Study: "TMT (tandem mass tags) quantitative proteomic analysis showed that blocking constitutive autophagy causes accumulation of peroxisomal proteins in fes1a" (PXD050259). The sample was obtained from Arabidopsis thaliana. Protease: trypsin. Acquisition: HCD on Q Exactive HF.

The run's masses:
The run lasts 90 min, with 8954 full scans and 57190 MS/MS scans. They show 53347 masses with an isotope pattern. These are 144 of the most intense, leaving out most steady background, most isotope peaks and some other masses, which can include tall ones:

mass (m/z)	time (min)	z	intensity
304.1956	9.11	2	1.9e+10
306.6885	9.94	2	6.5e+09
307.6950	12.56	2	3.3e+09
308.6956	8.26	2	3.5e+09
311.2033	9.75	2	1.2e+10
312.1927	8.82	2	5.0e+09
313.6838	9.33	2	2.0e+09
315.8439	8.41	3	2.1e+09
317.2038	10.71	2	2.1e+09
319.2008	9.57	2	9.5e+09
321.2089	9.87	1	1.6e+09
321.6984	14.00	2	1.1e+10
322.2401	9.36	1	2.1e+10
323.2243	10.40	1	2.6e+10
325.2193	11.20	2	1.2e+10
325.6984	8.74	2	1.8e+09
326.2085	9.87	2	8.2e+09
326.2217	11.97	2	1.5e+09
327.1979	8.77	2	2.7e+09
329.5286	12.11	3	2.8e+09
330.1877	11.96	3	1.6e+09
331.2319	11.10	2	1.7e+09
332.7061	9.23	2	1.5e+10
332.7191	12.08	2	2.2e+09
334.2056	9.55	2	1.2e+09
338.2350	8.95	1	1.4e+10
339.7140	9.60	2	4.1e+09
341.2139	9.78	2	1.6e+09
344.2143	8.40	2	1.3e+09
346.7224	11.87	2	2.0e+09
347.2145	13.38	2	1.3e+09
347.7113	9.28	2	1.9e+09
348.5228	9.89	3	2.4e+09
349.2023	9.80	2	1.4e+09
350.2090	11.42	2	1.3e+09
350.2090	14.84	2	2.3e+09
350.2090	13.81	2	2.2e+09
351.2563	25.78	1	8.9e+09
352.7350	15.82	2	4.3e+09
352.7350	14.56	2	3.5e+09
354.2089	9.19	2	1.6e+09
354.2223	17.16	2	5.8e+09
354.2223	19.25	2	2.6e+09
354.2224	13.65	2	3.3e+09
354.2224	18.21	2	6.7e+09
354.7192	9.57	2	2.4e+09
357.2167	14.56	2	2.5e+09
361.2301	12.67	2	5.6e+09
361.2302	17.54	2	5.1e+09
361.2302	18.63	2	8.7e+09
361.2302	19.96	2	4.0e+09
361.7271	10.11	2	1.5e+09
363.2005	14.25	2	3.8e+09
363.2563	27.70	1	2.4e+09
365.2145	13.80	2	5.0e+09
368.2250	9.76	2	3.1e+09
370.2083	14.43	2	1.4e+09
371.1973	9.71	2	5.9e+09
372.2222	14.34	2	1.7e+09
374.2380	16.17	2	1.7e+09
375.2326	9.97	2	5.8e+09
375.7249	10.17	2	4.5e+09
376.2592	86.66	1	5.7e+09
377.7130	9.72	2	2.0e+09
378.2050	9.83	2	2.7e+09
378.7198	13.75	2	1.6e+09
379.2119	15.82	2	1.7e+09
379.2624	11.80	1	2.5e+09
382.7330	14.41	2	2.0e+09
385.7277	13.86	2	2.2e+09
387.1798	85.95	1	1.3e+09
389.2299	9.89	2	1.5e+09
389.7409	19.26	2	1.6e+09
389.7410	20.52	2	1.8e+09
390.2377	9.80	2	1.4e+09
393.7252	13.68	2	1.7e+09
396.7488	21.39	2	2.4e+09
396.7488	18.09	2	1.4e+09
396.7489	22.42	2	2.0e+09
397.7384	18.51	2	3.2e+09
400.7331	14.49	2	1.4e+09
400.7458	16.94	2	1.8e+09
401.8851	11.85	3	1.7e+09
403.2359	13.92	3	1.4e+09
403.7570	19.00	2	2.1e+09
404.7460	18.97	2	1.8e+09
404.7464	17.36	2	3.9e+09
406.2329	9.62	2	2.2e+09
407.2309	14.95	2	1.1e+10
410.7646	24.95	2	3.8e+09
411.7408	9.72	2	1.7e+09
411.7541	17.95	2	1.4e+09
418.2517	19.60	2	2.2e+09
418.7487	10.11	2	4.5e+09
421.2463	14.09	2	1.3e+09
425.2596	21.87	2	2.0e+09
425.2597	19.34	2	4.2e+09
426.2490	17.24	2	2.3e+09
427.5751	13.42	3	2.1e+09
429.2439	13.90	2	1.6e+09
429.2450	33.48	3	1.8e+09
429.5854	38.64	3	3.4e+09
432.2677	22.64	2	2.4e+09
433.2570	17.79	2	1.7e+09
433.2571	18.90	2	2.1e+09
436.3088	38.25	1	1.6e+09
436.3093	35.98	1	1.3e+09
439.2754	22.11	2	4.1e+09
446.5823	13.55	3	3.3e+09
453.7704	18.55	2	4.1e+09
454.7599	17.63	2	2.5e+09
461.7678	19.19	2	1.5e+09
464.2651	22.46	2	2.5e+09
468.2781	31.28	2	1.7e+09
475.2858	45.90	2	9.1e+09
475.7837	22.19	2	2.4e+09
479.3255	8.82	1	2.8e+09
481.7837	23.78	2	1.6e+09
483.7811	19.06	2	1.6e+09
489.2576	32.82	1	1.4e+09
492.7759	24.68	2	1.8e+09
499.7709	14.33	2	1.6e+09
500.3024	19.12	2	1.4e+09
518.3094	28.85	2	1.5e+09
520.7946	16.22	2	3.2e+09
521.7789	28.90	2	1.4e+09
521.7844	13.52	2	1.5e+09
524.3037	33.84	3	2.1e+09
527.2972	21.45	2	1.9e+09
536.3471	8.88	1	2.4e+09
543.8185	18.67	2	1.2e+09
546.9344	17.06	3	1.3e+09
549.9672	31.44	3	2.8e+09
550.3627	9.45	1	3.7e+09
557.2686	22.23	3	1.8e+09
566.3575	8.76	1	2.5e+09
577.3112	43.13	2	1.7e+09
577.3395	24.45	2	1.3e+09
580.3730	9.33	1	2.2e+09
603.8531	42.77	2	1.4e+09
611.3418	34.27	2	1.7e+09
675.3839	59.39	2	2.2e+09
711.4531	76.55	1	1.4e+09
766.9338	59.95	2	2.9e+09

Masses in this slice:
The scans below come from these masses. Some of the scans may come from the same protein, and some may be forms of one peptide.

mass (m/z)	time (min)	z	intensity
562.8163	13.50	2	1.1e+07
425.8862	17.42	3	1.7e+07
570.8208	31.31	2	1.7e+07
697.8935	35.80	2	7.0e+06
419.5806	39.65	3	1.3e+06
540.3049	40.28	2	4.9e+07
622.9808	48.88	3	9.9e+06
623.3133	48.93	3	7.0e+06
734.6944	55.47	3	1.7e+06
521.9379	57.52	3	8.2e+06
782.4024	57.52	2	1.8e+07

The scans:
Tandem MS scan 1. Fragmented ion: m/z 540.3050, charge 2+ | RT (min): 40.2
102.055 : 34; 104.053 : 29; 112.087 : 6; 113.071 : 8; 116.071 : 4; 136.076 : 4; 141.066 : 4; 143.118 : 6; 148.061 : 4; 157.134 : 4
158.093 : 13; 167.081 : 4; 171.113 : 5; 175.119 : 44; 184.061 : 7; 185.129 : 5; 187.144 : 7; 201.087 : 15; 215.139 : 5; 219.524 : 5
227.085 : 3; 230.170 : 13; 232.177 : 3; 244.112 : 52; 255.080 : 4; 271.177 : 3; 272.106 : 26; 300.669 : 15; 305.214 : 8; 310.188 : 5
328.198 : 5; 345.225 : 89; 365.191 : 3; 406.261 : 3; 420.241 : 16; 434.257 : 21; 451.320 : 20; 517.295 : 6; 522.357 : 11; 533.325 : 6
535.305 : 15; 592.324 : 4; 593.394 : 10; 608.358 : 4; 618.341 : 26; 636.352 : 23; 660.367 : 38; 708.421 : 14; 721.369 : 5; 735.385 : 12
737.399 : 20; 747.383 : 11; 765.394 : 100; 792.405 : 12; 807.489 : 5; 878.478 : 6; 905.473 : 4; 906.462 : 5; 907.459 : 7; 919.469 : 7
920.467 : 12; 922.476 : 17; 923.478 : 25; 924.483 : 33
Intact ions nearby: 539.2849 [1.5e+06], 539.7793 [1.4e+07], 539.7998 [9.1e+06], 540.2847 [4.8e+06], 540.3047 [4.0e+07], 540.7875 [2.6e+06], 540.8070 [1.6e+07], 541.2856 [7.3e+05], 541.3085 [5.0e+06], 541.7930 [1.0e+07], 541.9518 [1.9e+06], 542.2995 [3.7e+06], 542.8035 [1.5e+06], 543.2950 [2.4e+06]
Peptide call: (+304.21)-DISDGLR (90%)
Source protein: Signal recognition particle subunit SRP72 (At1g67680, Q9FXD4)
Ion assignments: [(112.087, "imm(R-NH3)"), (158.093, "y1-NH3"), (175.119, "y1"), (271.177, "y2-NH3"), (305.214, "tag ion"), (328.198, "y3-NH3"), (345.225, "y3"), (420.241, "b1"), (533.325, "b2"), (660.367, "y6"), (735.385, "b4"), (792.405, "b5")]

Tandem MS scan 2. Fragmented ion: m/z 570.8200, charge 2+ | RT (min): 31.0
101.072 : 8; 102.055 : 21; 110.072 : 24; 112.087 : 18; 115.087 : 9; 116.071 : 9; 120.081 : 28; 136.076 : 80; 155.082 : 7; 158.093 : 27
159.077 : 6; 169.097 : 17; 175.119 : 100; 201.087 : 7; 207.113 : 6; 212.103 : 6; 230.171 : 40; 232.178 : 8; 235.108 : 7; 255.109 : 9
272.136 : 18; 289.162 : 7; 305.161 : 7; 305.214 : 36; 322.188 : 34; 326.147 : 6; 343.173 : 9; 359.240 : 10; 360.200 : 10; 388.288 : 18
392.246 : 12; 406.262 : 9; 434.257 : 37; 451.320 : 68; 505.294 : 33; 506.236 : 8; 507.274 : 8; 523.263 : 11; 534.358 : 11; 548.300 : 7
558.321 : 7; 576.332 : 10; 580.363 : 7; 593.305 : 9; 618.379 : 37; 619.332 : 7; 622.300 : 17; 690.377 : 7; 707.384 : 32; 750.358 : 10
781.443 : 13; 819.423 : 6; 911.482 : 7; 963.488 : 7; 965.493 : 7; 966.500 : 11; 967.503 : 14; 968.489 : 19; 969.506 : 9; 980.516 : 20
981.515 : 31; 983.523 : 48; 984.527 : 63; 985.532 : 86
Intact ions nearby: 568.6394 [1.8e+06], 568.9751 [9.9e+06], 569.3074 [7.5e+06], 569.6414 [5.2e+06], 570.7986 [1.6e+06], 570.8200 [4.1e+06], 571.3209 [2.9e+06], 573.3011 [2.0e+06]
Peptide call: (+304.21)-EAIYANR (99%)
Source protein: Signal recognition particle subunit SRP72 (At1g67680, Q9FXD4)
Ion assignments: [(102.055, "imm(E)"), (112.087, "imm(R-NH3)"), (136.076, "imm(Y)"), (158.093, "y1-NH3"), (175.119, "y1"), (272.136, "y2-NH3"), (289.162, "y2"), (305.214, "tag ion"), (343.173, "y3-NH3"), (360.200, "y3"), (406.262, "a1"), (434.257, "b1"), (505.294, "b2"), (506.236, "y4-NH3"), (523.263, "y4"), (618.379, "b3"), (707.384, "y6"), (781.443, "b4")]

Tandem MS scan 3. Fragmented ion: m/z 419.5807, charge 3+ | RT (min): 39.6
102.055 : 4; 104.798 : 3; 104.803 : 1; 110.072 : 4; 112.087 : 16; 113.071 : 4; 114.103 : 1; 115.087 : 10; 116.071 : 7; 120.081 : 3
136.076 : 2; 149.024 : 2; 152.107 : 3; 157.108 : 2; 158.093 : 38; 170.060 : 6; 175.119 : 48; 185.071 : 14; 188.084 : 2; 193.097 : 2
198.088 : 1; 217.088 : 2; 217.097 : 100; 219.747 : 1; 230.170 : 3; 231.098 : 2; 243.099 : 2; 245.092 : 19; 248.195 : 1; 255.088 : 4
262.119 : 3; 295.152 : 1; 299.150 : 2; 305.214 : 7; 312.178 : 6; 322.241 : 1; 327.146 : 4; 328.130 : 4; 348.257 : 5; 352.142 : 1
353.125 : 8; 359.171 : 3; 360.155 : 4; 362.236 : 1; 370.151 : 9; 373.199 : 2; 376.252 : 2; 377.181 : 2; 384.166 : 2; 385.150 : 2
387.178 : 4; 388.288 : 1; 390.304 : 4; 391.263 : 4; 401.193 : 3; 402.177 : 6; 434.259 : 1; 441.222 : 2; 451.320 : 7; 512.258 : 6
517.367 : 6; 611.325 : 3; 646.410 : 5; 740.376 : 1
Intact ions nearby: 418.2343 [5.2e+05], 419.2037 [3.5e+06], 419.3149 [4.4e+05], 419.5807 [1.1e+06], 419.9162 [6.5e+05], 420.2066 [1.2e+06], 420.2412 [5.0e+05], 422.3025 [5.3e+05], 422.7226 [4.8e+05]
Peptide call: (+304.21)-IVEVAEHR (99%)
Source protein: At2g02170/F5O4.6 (At2g02170, Q9ZUM1)
Ion assignments: [(102.055, "imm(E)"), (110.072, "imm(H)"), (112.087, "imm(R-NH3)"), (157.108, "y1-H2O"), (158.093, "y1-NH3"), (175.119, "y1"), (295.152, "y2-NH3"), (305.214, "tag ion"), (312.178, "y2"), (390.304, "a1"), (441.222, "y3"), (512.258, "y4"), (517.367, "b2"), (611.325, "y5"), (646.410, "b3"), (740.376, "y6")]

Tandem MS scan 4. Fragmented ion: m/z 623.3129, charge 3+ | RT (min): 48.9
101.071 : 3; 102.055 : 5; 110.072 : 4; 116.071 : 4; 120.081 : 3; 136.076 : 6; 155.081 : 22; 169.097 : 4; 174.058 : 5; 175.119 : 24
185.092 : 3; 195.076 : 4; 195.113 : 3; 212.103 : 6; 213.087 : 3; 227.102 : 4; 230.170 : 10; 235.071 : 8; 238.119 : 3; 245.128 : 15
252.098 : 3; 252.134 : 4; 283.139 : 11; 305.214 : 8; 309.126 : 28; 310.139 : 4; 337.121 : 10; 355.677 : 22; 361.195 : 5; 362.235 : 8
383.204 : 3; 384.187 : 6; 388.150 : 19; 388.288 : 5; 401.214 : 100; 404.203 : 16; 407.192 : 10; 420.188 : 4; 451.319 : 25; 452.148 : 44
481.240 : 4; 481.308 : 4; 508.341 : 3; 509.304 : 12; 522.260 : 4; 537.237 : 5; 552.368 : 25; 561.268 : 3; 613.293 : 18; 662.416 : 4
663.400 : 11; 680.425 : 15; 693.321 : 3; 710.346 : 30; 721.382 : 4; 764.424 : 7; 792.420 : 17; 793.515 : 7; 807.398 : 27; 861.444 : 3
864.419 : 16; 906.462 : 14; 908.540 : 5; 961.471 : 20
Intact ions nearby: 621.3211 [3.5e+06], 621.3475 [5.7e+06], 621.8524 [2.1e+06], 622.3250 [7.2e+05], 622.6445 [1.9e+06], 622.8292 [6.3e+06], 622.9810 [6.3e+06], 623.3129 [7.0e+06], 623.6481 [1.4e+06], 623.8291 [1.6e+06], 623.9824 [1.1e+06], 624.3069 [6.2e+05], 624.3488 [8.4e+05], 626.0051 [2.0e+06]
Peptide call: (+304.21)-GFDPANPGPPPDPER via the M+1 peak (98%)
Source protein: Signal recognition particle subunit SRP72 (At1g67680, Q9FXD4)
Ion assignments: [(102.055, "imm(E)"), (120.081, "imm(F)"), (155.081, "internal PG"), (169.097, "internal PA"), (175.119, "y1"), (185.092, "internal DP-CO"), (195.113, "internal PP"), (212.103, "internal NP"), (213.087, "internal DP"), (227.102, "internal PE"), (252.134, "internal PGP"), (283.139, "internal PAN"), (305.214, "tag ion"), (310.139, "internal PPD"), (355.677, "y6²⁺"), (362.235, "b1"), (383.204, "y3-H2O"), (384.187, "y3-NH3"), (401.214, "y3"), (404.203, "y7²⁺"), (407.192, "internal PPPD"), (481.240, "y9²⁺"), (481.308, "a2"), (509.304, "b2"), (561.268, "internal PGPPPD"), (613.293, "y5"), (693.321, "y6-NH3"), (710.346, "y6"), (721.382, "b4"), (764.424, "a5"), (792.420, "b5"), (807.398, "y7"), (864.419, "y8"), (906.462, "b6"), (961.471, "y9")]

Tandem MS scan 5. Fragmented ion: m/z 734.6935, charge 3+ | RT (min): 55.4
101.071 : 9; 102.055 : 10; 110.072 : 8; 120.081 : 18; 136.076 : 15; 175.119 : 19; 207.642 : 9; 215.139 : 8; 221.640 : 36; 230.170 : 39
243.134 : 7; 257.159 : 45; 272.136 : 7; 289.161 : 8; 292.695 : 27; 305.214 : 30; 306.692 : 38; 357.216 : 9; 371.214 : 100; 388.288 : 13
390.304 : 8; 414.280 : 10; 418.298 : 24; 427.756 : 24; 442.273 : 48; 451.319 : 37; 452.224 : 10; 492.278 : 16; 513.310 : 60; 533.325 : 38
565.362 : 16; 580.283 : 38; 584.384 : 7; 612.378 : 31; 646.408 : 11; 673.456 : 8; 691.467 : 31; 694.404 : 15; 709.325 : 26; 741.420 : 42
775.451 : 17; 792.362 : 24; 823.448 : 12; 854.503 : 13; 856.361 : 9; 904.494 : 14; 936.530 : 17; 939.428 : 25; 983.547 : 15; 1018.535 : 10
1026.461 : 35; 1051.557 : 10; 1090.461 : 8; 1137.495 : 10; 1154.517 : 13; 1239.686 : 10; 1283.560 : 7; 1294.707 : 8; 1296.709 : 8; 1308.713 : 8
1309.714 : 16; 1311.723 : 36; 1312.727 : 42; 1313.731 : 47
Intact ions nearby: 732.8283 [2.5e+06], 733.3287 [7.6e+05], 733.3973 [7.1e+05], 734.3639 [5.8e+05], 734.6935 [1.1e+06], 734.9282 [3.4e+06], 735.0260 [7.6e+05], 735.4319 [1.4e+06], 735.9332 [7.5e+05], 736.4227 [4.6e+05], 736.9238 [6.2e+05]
Peptide call: (+304.21)-HAVELEQSFM(+15.99)EGAYNR via the M+1 peak (99%)
Source protein: 26S proteasome non-ATPase regulatory subunit 8 homolog A (RPN12A, Q9SGW3) (or a close relative)
Ion assignments: [(101.071, "imm(Q)"), (102.055, "imm(E)"), (110.072, "imm(H)"), (120.081, "imm(F)"), (136.076, "imm(Y)"), (175.119, "y1"), (215.139, "internal EL-CO"), (221.640, "b1²⁺"), (243.134, "internal EL"), (257.159, "b2²⁺"), (272.136, "y2-NH3"), (289.161, "y2"), (305.214, "tag ion"), (306.692, "b3²⁺"), (371.214, "b4²⁺"), (414.280, "a1"), (427.756, "b5²⁺"), (442.273, "b1"), (452.224, "y3"), (492.278, "b6²⁺"), (513.310, "b2"), (580.283, "y5"), (584.384, "a3"), (612.378, "b3"), (709.325, "y6"), (741.420, "b4"), (792.362, "y7-CH4SO"), (854.503, "b5"), (856.361, "y7"), (939.428, "y8-CH4SO"), (983.547, "b6"), (1026.461, "y9-CH4SO"), (1090.461, "y9"), (1154.517, "y10-CH4SO"), (1283.560, "y11-CH4SO")]

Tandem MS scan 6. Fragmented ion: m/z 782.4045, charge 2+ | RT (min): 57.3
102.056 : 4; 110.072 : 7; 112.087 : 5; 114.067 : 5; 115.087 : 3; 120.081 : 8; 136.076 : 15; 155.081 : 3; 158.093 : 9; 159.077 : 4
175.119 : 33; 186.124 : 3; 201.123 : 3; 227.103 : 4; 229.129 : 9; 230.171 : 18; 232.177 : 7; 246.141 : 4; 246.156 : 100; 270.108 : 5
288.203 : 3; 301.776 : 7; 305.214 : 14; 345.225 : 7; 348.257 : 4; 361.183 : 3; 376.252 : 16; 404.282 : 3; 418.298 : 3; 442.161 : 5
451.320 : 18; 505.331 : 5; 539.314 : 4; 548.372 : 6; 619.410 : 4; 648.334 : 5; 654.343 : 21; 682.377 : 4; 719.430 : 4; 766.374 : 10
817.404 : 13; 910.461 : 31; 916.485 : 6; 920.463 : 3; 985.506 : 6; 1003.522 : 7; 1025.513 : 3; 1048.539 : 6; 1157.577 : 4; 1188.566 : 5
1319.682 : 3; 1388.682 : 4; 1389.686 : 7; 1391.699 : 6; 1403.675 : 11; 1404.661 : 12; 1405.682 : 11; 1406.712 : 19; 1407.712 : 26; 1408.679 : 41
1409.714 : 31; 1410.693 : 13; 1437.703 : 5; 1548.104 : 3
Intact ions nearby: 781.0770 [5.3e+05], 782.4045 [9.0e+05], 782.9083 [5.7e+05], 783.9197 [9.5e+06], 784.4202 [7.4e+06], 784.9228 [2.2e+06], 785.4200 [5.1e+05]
Peptide call: (+304.21)-AYDYVSISDAR (99%)
Source protein: 26S proteasome non-ATPase regulatory subunit 8 homolog A (RPN12A, Q9SGW3)
Ion assignments: [(112.087, "imm(R-NH3)"), (136.076, "imm(Y)"), (158.093, "y1-NH3"), (175.119, "y1"), (201.123, "internal SI"), (229.129, "y2-NH3"), (246.156, "y2"), (305.214, "tag ion"), (348.257, "a1"), (361.183, "y3"), (376.252, "b1"), (442.161, "internal YDY"), (539.314, "b2"), (648.334, "y6"), (654.343, "b3"), (817.404, "b4"), (910.461, "y8"), (916.485, "b5"), (985.506, "b6-H2O"), (1188.566, "y10"), (1389.686, "b10")]

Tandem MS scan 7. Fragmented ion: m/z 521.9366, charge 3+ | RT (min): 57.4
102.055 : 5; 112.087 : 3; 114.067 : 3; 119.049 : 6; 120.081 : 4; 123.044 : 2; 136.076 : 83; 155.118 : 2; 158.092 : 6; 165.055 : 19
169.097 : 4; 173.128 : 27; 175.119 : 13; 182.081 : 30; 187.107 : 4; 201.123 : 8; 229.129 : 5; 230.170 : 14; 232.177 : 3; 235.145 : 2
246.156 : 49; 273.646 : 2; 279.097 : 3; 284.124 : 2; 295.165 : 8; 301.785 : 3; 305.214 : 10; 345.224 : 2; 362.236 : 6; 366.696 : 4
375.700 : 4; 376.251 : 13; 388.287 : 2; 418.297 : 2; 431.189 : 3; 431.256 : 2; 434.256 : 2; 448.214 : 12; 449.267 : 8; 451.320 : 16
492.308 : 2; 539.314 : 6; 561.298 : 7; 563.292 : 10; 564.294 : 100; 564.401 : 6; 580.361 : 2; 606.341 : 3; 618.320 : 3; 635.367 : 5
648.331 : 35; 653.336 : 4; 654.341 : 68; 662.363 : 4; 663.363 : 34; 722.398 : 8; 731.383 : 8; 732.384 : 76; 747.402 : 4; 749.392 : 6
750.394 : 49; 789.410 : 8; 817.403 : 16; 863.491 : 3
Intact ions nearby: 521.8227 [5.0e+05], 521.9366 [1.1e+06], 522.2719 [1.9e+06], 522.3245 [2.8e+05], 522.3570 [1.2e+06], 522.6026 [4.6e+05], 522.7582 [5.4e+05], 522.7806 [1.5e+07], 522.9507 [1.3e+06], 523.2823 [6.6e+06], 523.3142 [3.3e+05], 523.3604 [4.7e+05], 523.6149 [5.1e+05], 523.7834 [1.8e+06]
Same neutral mass as scan 6, at another charge and at about the same time. Recurring here: that scan's b1, b2, b3, b4, y1, y2 and y6.
Peptide call: (+304.21)-AYDYVSISDAR (99%)
Source protein: 26S proteasome non-ATPase regulatory subunit 8 homolog A (RPN12A, Q9SGW3)
Ion assignments: [(112.087, "imm(R-NH3)"), (136.076, "imm(Y)"), (158.092, "y1-NH3"), (175.119, "y1"), (229.129, "y2-NH3"), (246.156, "y2"), (305.214, "tag ion"), (376.251, "b1"), (431.189, "y4-NH3"), (448.214, "y4"), (539.314, "b2"), (561.298, "y5"), (648.331, "y6"), (654.341, "b3"), (747.402, "y7"), (789.410, "a4"), (817.403, "b4")]

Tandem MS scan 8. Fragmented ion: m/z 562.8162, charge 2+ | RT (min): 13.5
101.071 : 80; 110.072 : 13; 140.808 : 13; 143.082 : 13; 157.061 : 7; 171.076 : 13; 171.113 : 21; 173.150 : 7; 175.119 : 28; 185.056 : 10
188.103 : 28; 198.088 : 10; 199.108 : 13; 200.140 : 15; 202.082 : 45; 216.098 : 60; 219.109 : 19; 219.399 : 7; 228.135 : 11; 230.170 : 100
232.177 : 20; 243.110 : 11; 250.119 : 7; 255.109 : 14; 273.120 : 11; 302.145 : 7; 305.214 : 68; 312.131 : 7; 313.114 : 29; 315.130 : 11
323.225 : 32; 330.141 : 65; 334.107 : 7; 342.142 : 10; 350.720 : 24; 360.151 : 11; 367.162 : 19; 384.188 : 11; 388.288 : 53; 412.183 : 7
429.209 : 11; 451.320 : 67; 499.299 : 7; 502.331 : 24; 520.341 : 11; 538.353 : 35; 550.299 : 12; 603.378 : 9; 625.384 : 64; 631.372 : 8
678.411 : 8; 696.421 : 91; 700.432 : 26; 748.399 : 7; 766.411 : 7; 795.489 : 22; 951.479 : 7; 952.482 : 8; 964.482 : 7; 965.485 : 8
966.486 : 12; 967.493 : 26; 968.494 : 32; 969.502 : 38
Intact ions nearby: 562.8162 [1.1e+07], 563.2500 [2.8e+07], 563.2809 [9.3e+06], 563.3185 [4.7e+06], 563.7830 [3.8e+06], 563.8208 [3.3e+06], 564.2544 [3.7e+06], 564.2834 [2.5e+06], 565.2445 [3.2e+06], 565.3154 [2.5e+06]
Peptide call: SNQVASSK(+304.21) (99%)
Source protein: Signal recognition particle subunit SRP72 (At1g67680, Q9FXD4)
Ion assignments: [(101.071, "imm(Q)"), (185.056, "b2-NH3"), (202.082, "b2"), (302.145, "a3"), (305.214, "tag ion"), (312.131, "b3-H2O"), (313.114, "b3-NH3"), (330.141, "b3"), (412.183, "b4-NH3"), (429.209, "b4"), (451.320, "y1"), (520.341, "y2-H2O"), (538.353, "y2"), (625.384, "y3"), (678.411, "y4-H2O"), (696.421, "y4"), (795.489, "y5")]

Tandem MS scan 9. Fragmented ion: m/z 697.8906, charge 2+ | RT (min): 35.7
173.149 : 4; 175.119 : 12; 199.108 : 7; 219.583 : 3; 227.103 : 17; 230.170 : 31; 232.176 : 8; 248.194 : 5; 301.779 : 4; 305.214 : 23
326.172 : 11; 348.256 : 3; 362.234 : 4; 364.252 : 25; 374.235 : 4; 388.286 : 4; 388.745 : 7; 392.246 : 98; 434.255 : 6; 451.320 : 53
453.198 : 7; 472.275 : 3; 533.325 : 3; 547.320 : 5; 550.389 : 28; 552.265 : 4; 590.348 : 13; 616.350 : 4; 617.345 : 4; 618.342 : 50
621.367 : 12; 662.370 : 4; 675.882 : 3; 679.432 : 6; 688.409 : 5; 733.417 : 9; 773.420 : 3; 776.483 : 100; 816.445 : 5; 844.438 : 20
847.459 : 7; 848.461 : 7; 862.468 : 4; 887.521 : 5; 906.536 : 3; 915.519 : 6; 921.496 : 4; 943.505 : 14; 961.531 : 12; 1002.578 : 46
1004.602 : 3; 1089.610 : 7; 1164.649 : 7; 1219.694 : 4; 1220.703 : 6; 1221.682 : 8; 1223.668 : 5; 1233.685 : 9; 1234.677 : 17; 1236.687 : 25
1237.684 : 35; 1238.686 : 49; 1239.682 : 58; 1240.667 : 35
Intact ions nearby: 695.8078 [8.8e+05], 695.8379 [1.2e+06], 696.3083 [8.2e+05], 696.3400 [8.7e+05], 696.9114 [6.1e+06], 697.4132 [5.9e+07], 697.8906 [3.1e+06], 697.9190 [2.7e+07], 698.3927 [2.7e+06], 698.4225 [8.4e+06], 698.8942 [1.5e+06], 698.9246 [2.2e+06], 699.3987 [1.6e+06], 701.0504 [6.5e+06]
Peptide call: (+304.21)-EVETGTVTVR (90%)
Source protein: Threonine--tRNA ligase, chloroplastic/mitochondrial 2 (EMB2761, F4IFC5)
Ion assignments: [(175.119, "y1"), (305.214, "tag ion"), (434.255, "b1"), (533.325, "b2"), (662.370, "b3"), (733.417, "y7"), (844.438, "y8-H2O"), (862.468, "y8"), (921.496, "b6"), (943.505, "y9-H2O"), (961.531, "y9")]
Likely co-fragmented peptide: (+304.21)-SPEPEVK(+304.21) [z=2] - y1 451.320, y2 550.389, b3 618.342, y3 679.432, y4 776.483, y6 1002.578

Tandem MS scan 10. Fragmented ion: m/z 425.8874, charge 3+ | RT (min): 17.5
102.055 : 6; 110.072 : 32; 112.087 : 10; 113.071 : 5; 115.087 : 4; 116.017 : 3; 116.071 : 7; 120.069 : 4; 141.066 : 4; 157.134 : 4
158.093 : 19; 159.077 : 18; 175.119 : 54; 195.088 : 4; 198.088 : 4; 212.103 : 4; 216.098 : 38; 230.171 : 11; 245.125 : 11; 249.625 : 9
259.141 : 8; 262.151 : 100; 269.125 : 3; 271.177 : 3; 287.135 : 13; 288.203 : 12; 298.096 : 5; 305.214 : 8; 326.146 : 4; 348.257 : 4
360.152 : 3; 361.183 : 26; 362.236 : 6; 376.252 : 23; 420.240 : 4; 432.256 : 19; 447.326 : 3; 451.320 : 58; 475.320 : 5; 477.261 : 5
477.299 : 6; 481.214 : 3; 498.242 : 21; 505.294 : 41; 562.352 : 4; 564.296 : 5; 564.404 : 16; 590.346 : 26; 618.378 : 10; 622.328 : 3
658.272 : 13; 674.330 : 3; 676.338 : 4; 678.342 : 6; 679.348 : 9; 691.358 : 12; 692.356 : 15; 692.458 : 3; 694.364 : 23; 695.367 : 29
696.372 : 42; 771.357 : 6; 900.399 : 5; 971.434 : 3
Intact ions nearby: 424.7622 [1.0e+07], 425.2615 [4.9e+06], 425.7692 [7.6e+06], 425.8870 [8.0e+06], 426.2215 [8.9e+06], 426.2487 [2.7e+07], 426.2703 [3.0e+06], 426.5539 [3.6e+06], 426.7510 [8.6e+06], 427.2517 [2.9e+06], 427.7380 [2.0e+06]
Peptide call: (+304.21)-AELC(+57.02)HGER (99%)
Source protein: Threonine--tRNA ligase, chloroplastic/mitochondrial 2 (EMB2761, F4IFC5)
Ion assignments: [(102.055, "imm(E)"), (110.072, "imm(H)"), (112.087, "imm(R-NH3)"), (158.093, "y1-NH3"), (175.119, "y1"), (249.625, "y4²⁺"), (287.135, "y2-NH3"), (305.214, "tag ion"), (348.257, "a1"), (361.183, "y3"), (376.252, "b1"), (477.299, "a2"), (481.214, "y4-NH3"), (498.242, "y4"), (505.294, "b2"), (618.378, "b3"), (658.272, "y5"), (771.357, "y6"), (900.399, "y7")]

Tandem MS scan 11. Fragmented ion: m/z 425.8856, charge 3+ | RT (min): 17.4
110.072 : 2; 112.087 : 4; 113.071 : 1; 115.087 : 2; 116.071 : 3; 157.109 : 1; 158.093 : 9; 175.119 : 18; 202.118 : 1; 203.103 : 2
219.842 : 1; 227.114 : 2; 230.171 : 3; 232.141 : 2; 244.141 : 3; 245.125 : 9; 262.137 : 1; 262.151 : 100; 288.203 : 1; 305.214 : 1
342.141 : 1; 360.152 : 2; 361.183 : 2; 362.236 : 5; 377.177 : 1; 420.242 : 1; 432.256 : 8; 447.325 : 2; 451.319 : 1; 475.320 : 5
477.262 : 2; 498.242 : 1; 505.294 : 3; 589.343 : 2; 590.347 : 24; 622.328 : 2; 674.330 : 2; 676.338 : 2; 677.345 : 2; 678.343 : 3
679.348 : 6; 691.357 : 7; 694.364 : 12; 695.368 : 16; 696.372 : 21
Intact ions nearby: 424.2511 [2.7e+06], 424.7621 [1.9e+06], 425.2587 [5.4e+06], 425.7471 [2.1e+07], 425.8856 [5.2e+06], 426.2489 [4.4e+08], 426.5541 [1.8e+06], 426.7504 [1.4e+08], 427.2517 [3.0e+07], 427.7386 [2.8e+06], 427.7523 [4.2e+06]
The same precursor as scan 10 and at about the same time. The peaks in common include scan 10's b2, y1, y3 and y4.
Peptide call: (+304.21)-AELC(+57.02)HGER (90%)
Source protein: Threonine--tRNA ligase, chloroplastic/mitochondrial 2 (EMB2761, F4IFC5)
Ion assignments: [(110.072, "imm(H)"), (112.087, "imm(R-NH3)"), (157.109, "y1-H2O"), (158.093, "y1-NH3"), (175.119, "y1"), (305.214, "tag ion"), (361.183, "y3"), (377.177, "y6-H2O²⁺"), (498.242, "y4"), (505.294, "b2")]

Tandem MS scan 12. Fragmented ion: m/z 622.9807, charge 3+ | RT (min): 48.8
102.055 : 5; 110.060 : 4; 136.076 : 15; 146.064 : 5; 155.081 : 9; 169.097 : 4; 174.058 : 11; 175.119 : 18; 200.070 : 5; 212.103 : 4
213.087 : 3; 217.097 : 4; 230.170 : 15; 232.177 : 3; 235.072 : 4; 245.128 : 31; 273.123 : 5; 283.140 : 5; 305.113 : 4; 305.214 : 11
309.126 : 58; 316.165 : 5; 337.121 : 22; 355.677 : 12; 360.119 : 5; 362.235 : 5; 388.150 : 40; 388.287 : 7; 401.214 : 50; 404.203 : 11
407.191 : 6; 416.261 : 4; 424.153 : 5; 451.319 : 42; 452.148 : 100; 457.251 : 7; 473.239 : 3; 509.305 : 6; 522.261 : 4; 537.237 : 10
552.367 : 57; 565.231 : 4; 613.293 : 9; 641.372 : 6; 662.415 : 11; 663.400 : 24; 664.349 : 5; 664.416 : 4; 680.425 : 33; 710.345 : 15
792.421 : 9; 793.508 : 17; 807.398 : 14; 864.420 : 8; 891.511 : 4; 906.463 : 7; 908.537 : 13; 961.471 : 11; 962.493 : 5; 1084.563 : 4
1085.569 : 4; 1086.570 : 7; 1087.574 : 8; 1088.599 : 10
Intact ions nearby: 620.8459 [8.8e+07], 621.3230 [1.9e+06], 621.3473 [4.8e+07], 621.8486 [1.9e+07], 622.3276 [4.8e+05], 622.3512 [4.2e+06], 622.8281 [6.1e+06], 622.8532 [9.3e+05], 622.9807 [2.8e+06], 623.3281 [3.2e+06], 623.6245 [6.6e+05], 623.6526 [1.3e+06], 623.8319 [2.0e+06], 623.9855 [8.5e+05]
Peptide call: (+304.21)-GFDPANPGPPPDPER (99%)
Source protein: Signal recognition particle subunit SRP72 (At1g67680, Q9FXD4)
Ion assignments: [(102.055, "imm(E)"), (175.119, "y1"), (283.140, "internal PAN"), (305.214, "tag ion"), (355.677, "y6²⁺"), (362.235, "b1"), (401.214, "y3"), (404.203, "y7²⁺"), (407.191, "internal PPPD"), (509.305, "b2"), (613.293, "y5"), (710.345, "y6"), (792.421, "b5"), (807.398, "y7"), (864.420, "y8"), (906.463, "b6"), (961.471, "y9")]

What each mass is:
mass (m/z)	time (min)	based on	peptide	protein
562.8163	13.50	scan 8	SNQVASSK(+304.21)	Signal recognition particle subunit SRP72 (Q9FXD4)
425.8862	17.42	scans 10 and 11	(+304.21)-AELC(+57.02)HGER	EMB2761
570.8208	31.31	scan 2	(+304.21)-EAIYANR	Signal recognition particle subunit SRP72 (Q9FXD4)
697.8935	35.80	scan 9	(+304.21)-EVETGTVTVR	EMB2761
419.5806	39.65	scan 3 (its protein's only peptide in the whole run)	(+304.21)-IVEVAEHR	At2g02170/F5O4.6 (Q9ZUM1) (rests on one peptide)
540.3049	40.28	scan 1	(+304.21)-DISDGLR	Signal recognition particle subunit SRP72 (Q9FXD4)
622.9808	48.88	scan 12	(+304.21)-GFDPANPGPPPDPER	Signal recognition particle subunit SRP72 (Q9FXD4)
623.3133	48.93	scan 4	(+304.21)-GFDPANPGPPPDPER via the M+1 peak	Signal recognition particle subunit SRP72 (Q9FXD4)
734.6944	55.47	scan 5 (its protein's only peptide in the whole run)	(+304.21)-HAVELEQSFM(+15.99)EGAYNR via the M+1 peak	RPN12A (or a close relative) (rests on one peptide)
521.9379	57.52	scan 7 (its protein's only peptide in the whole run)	(+304.21)-AYDYVSISDAR	RPN12A (rests on one peptide)
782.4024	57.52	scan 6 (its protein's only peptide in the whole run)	(+304.21)-AYDYVSISDAR	RPN12A (rests on one peptide)

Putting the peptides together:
- Scans 1, 2, 4, 8 and 12: 4 peptides of Signal recognition particle subunit SRP72 (At1g67680, Q9FXD4). These scans cover residues 294-300, 329-335, 583-597 and 640-647 of its 664 residues.
- Scans 5, 6 and 7: 2 peptides of 26S proteasome non-ATPase regulatory subunit 8 homolog A (RPN12A, Q9SGW3). These scans cover residues 144-159 and 194-204 of its 267 residues. 1 of the peptides could also come from a close relative.
- Scans 9, 10 and 11: 2 peptides of Threonine--tRNA ligase, chloroplastic/mitochondrial 2 (EMB2761, F4IFC5). These scans cover residues 582-589 and 612-621 of its 650 residues.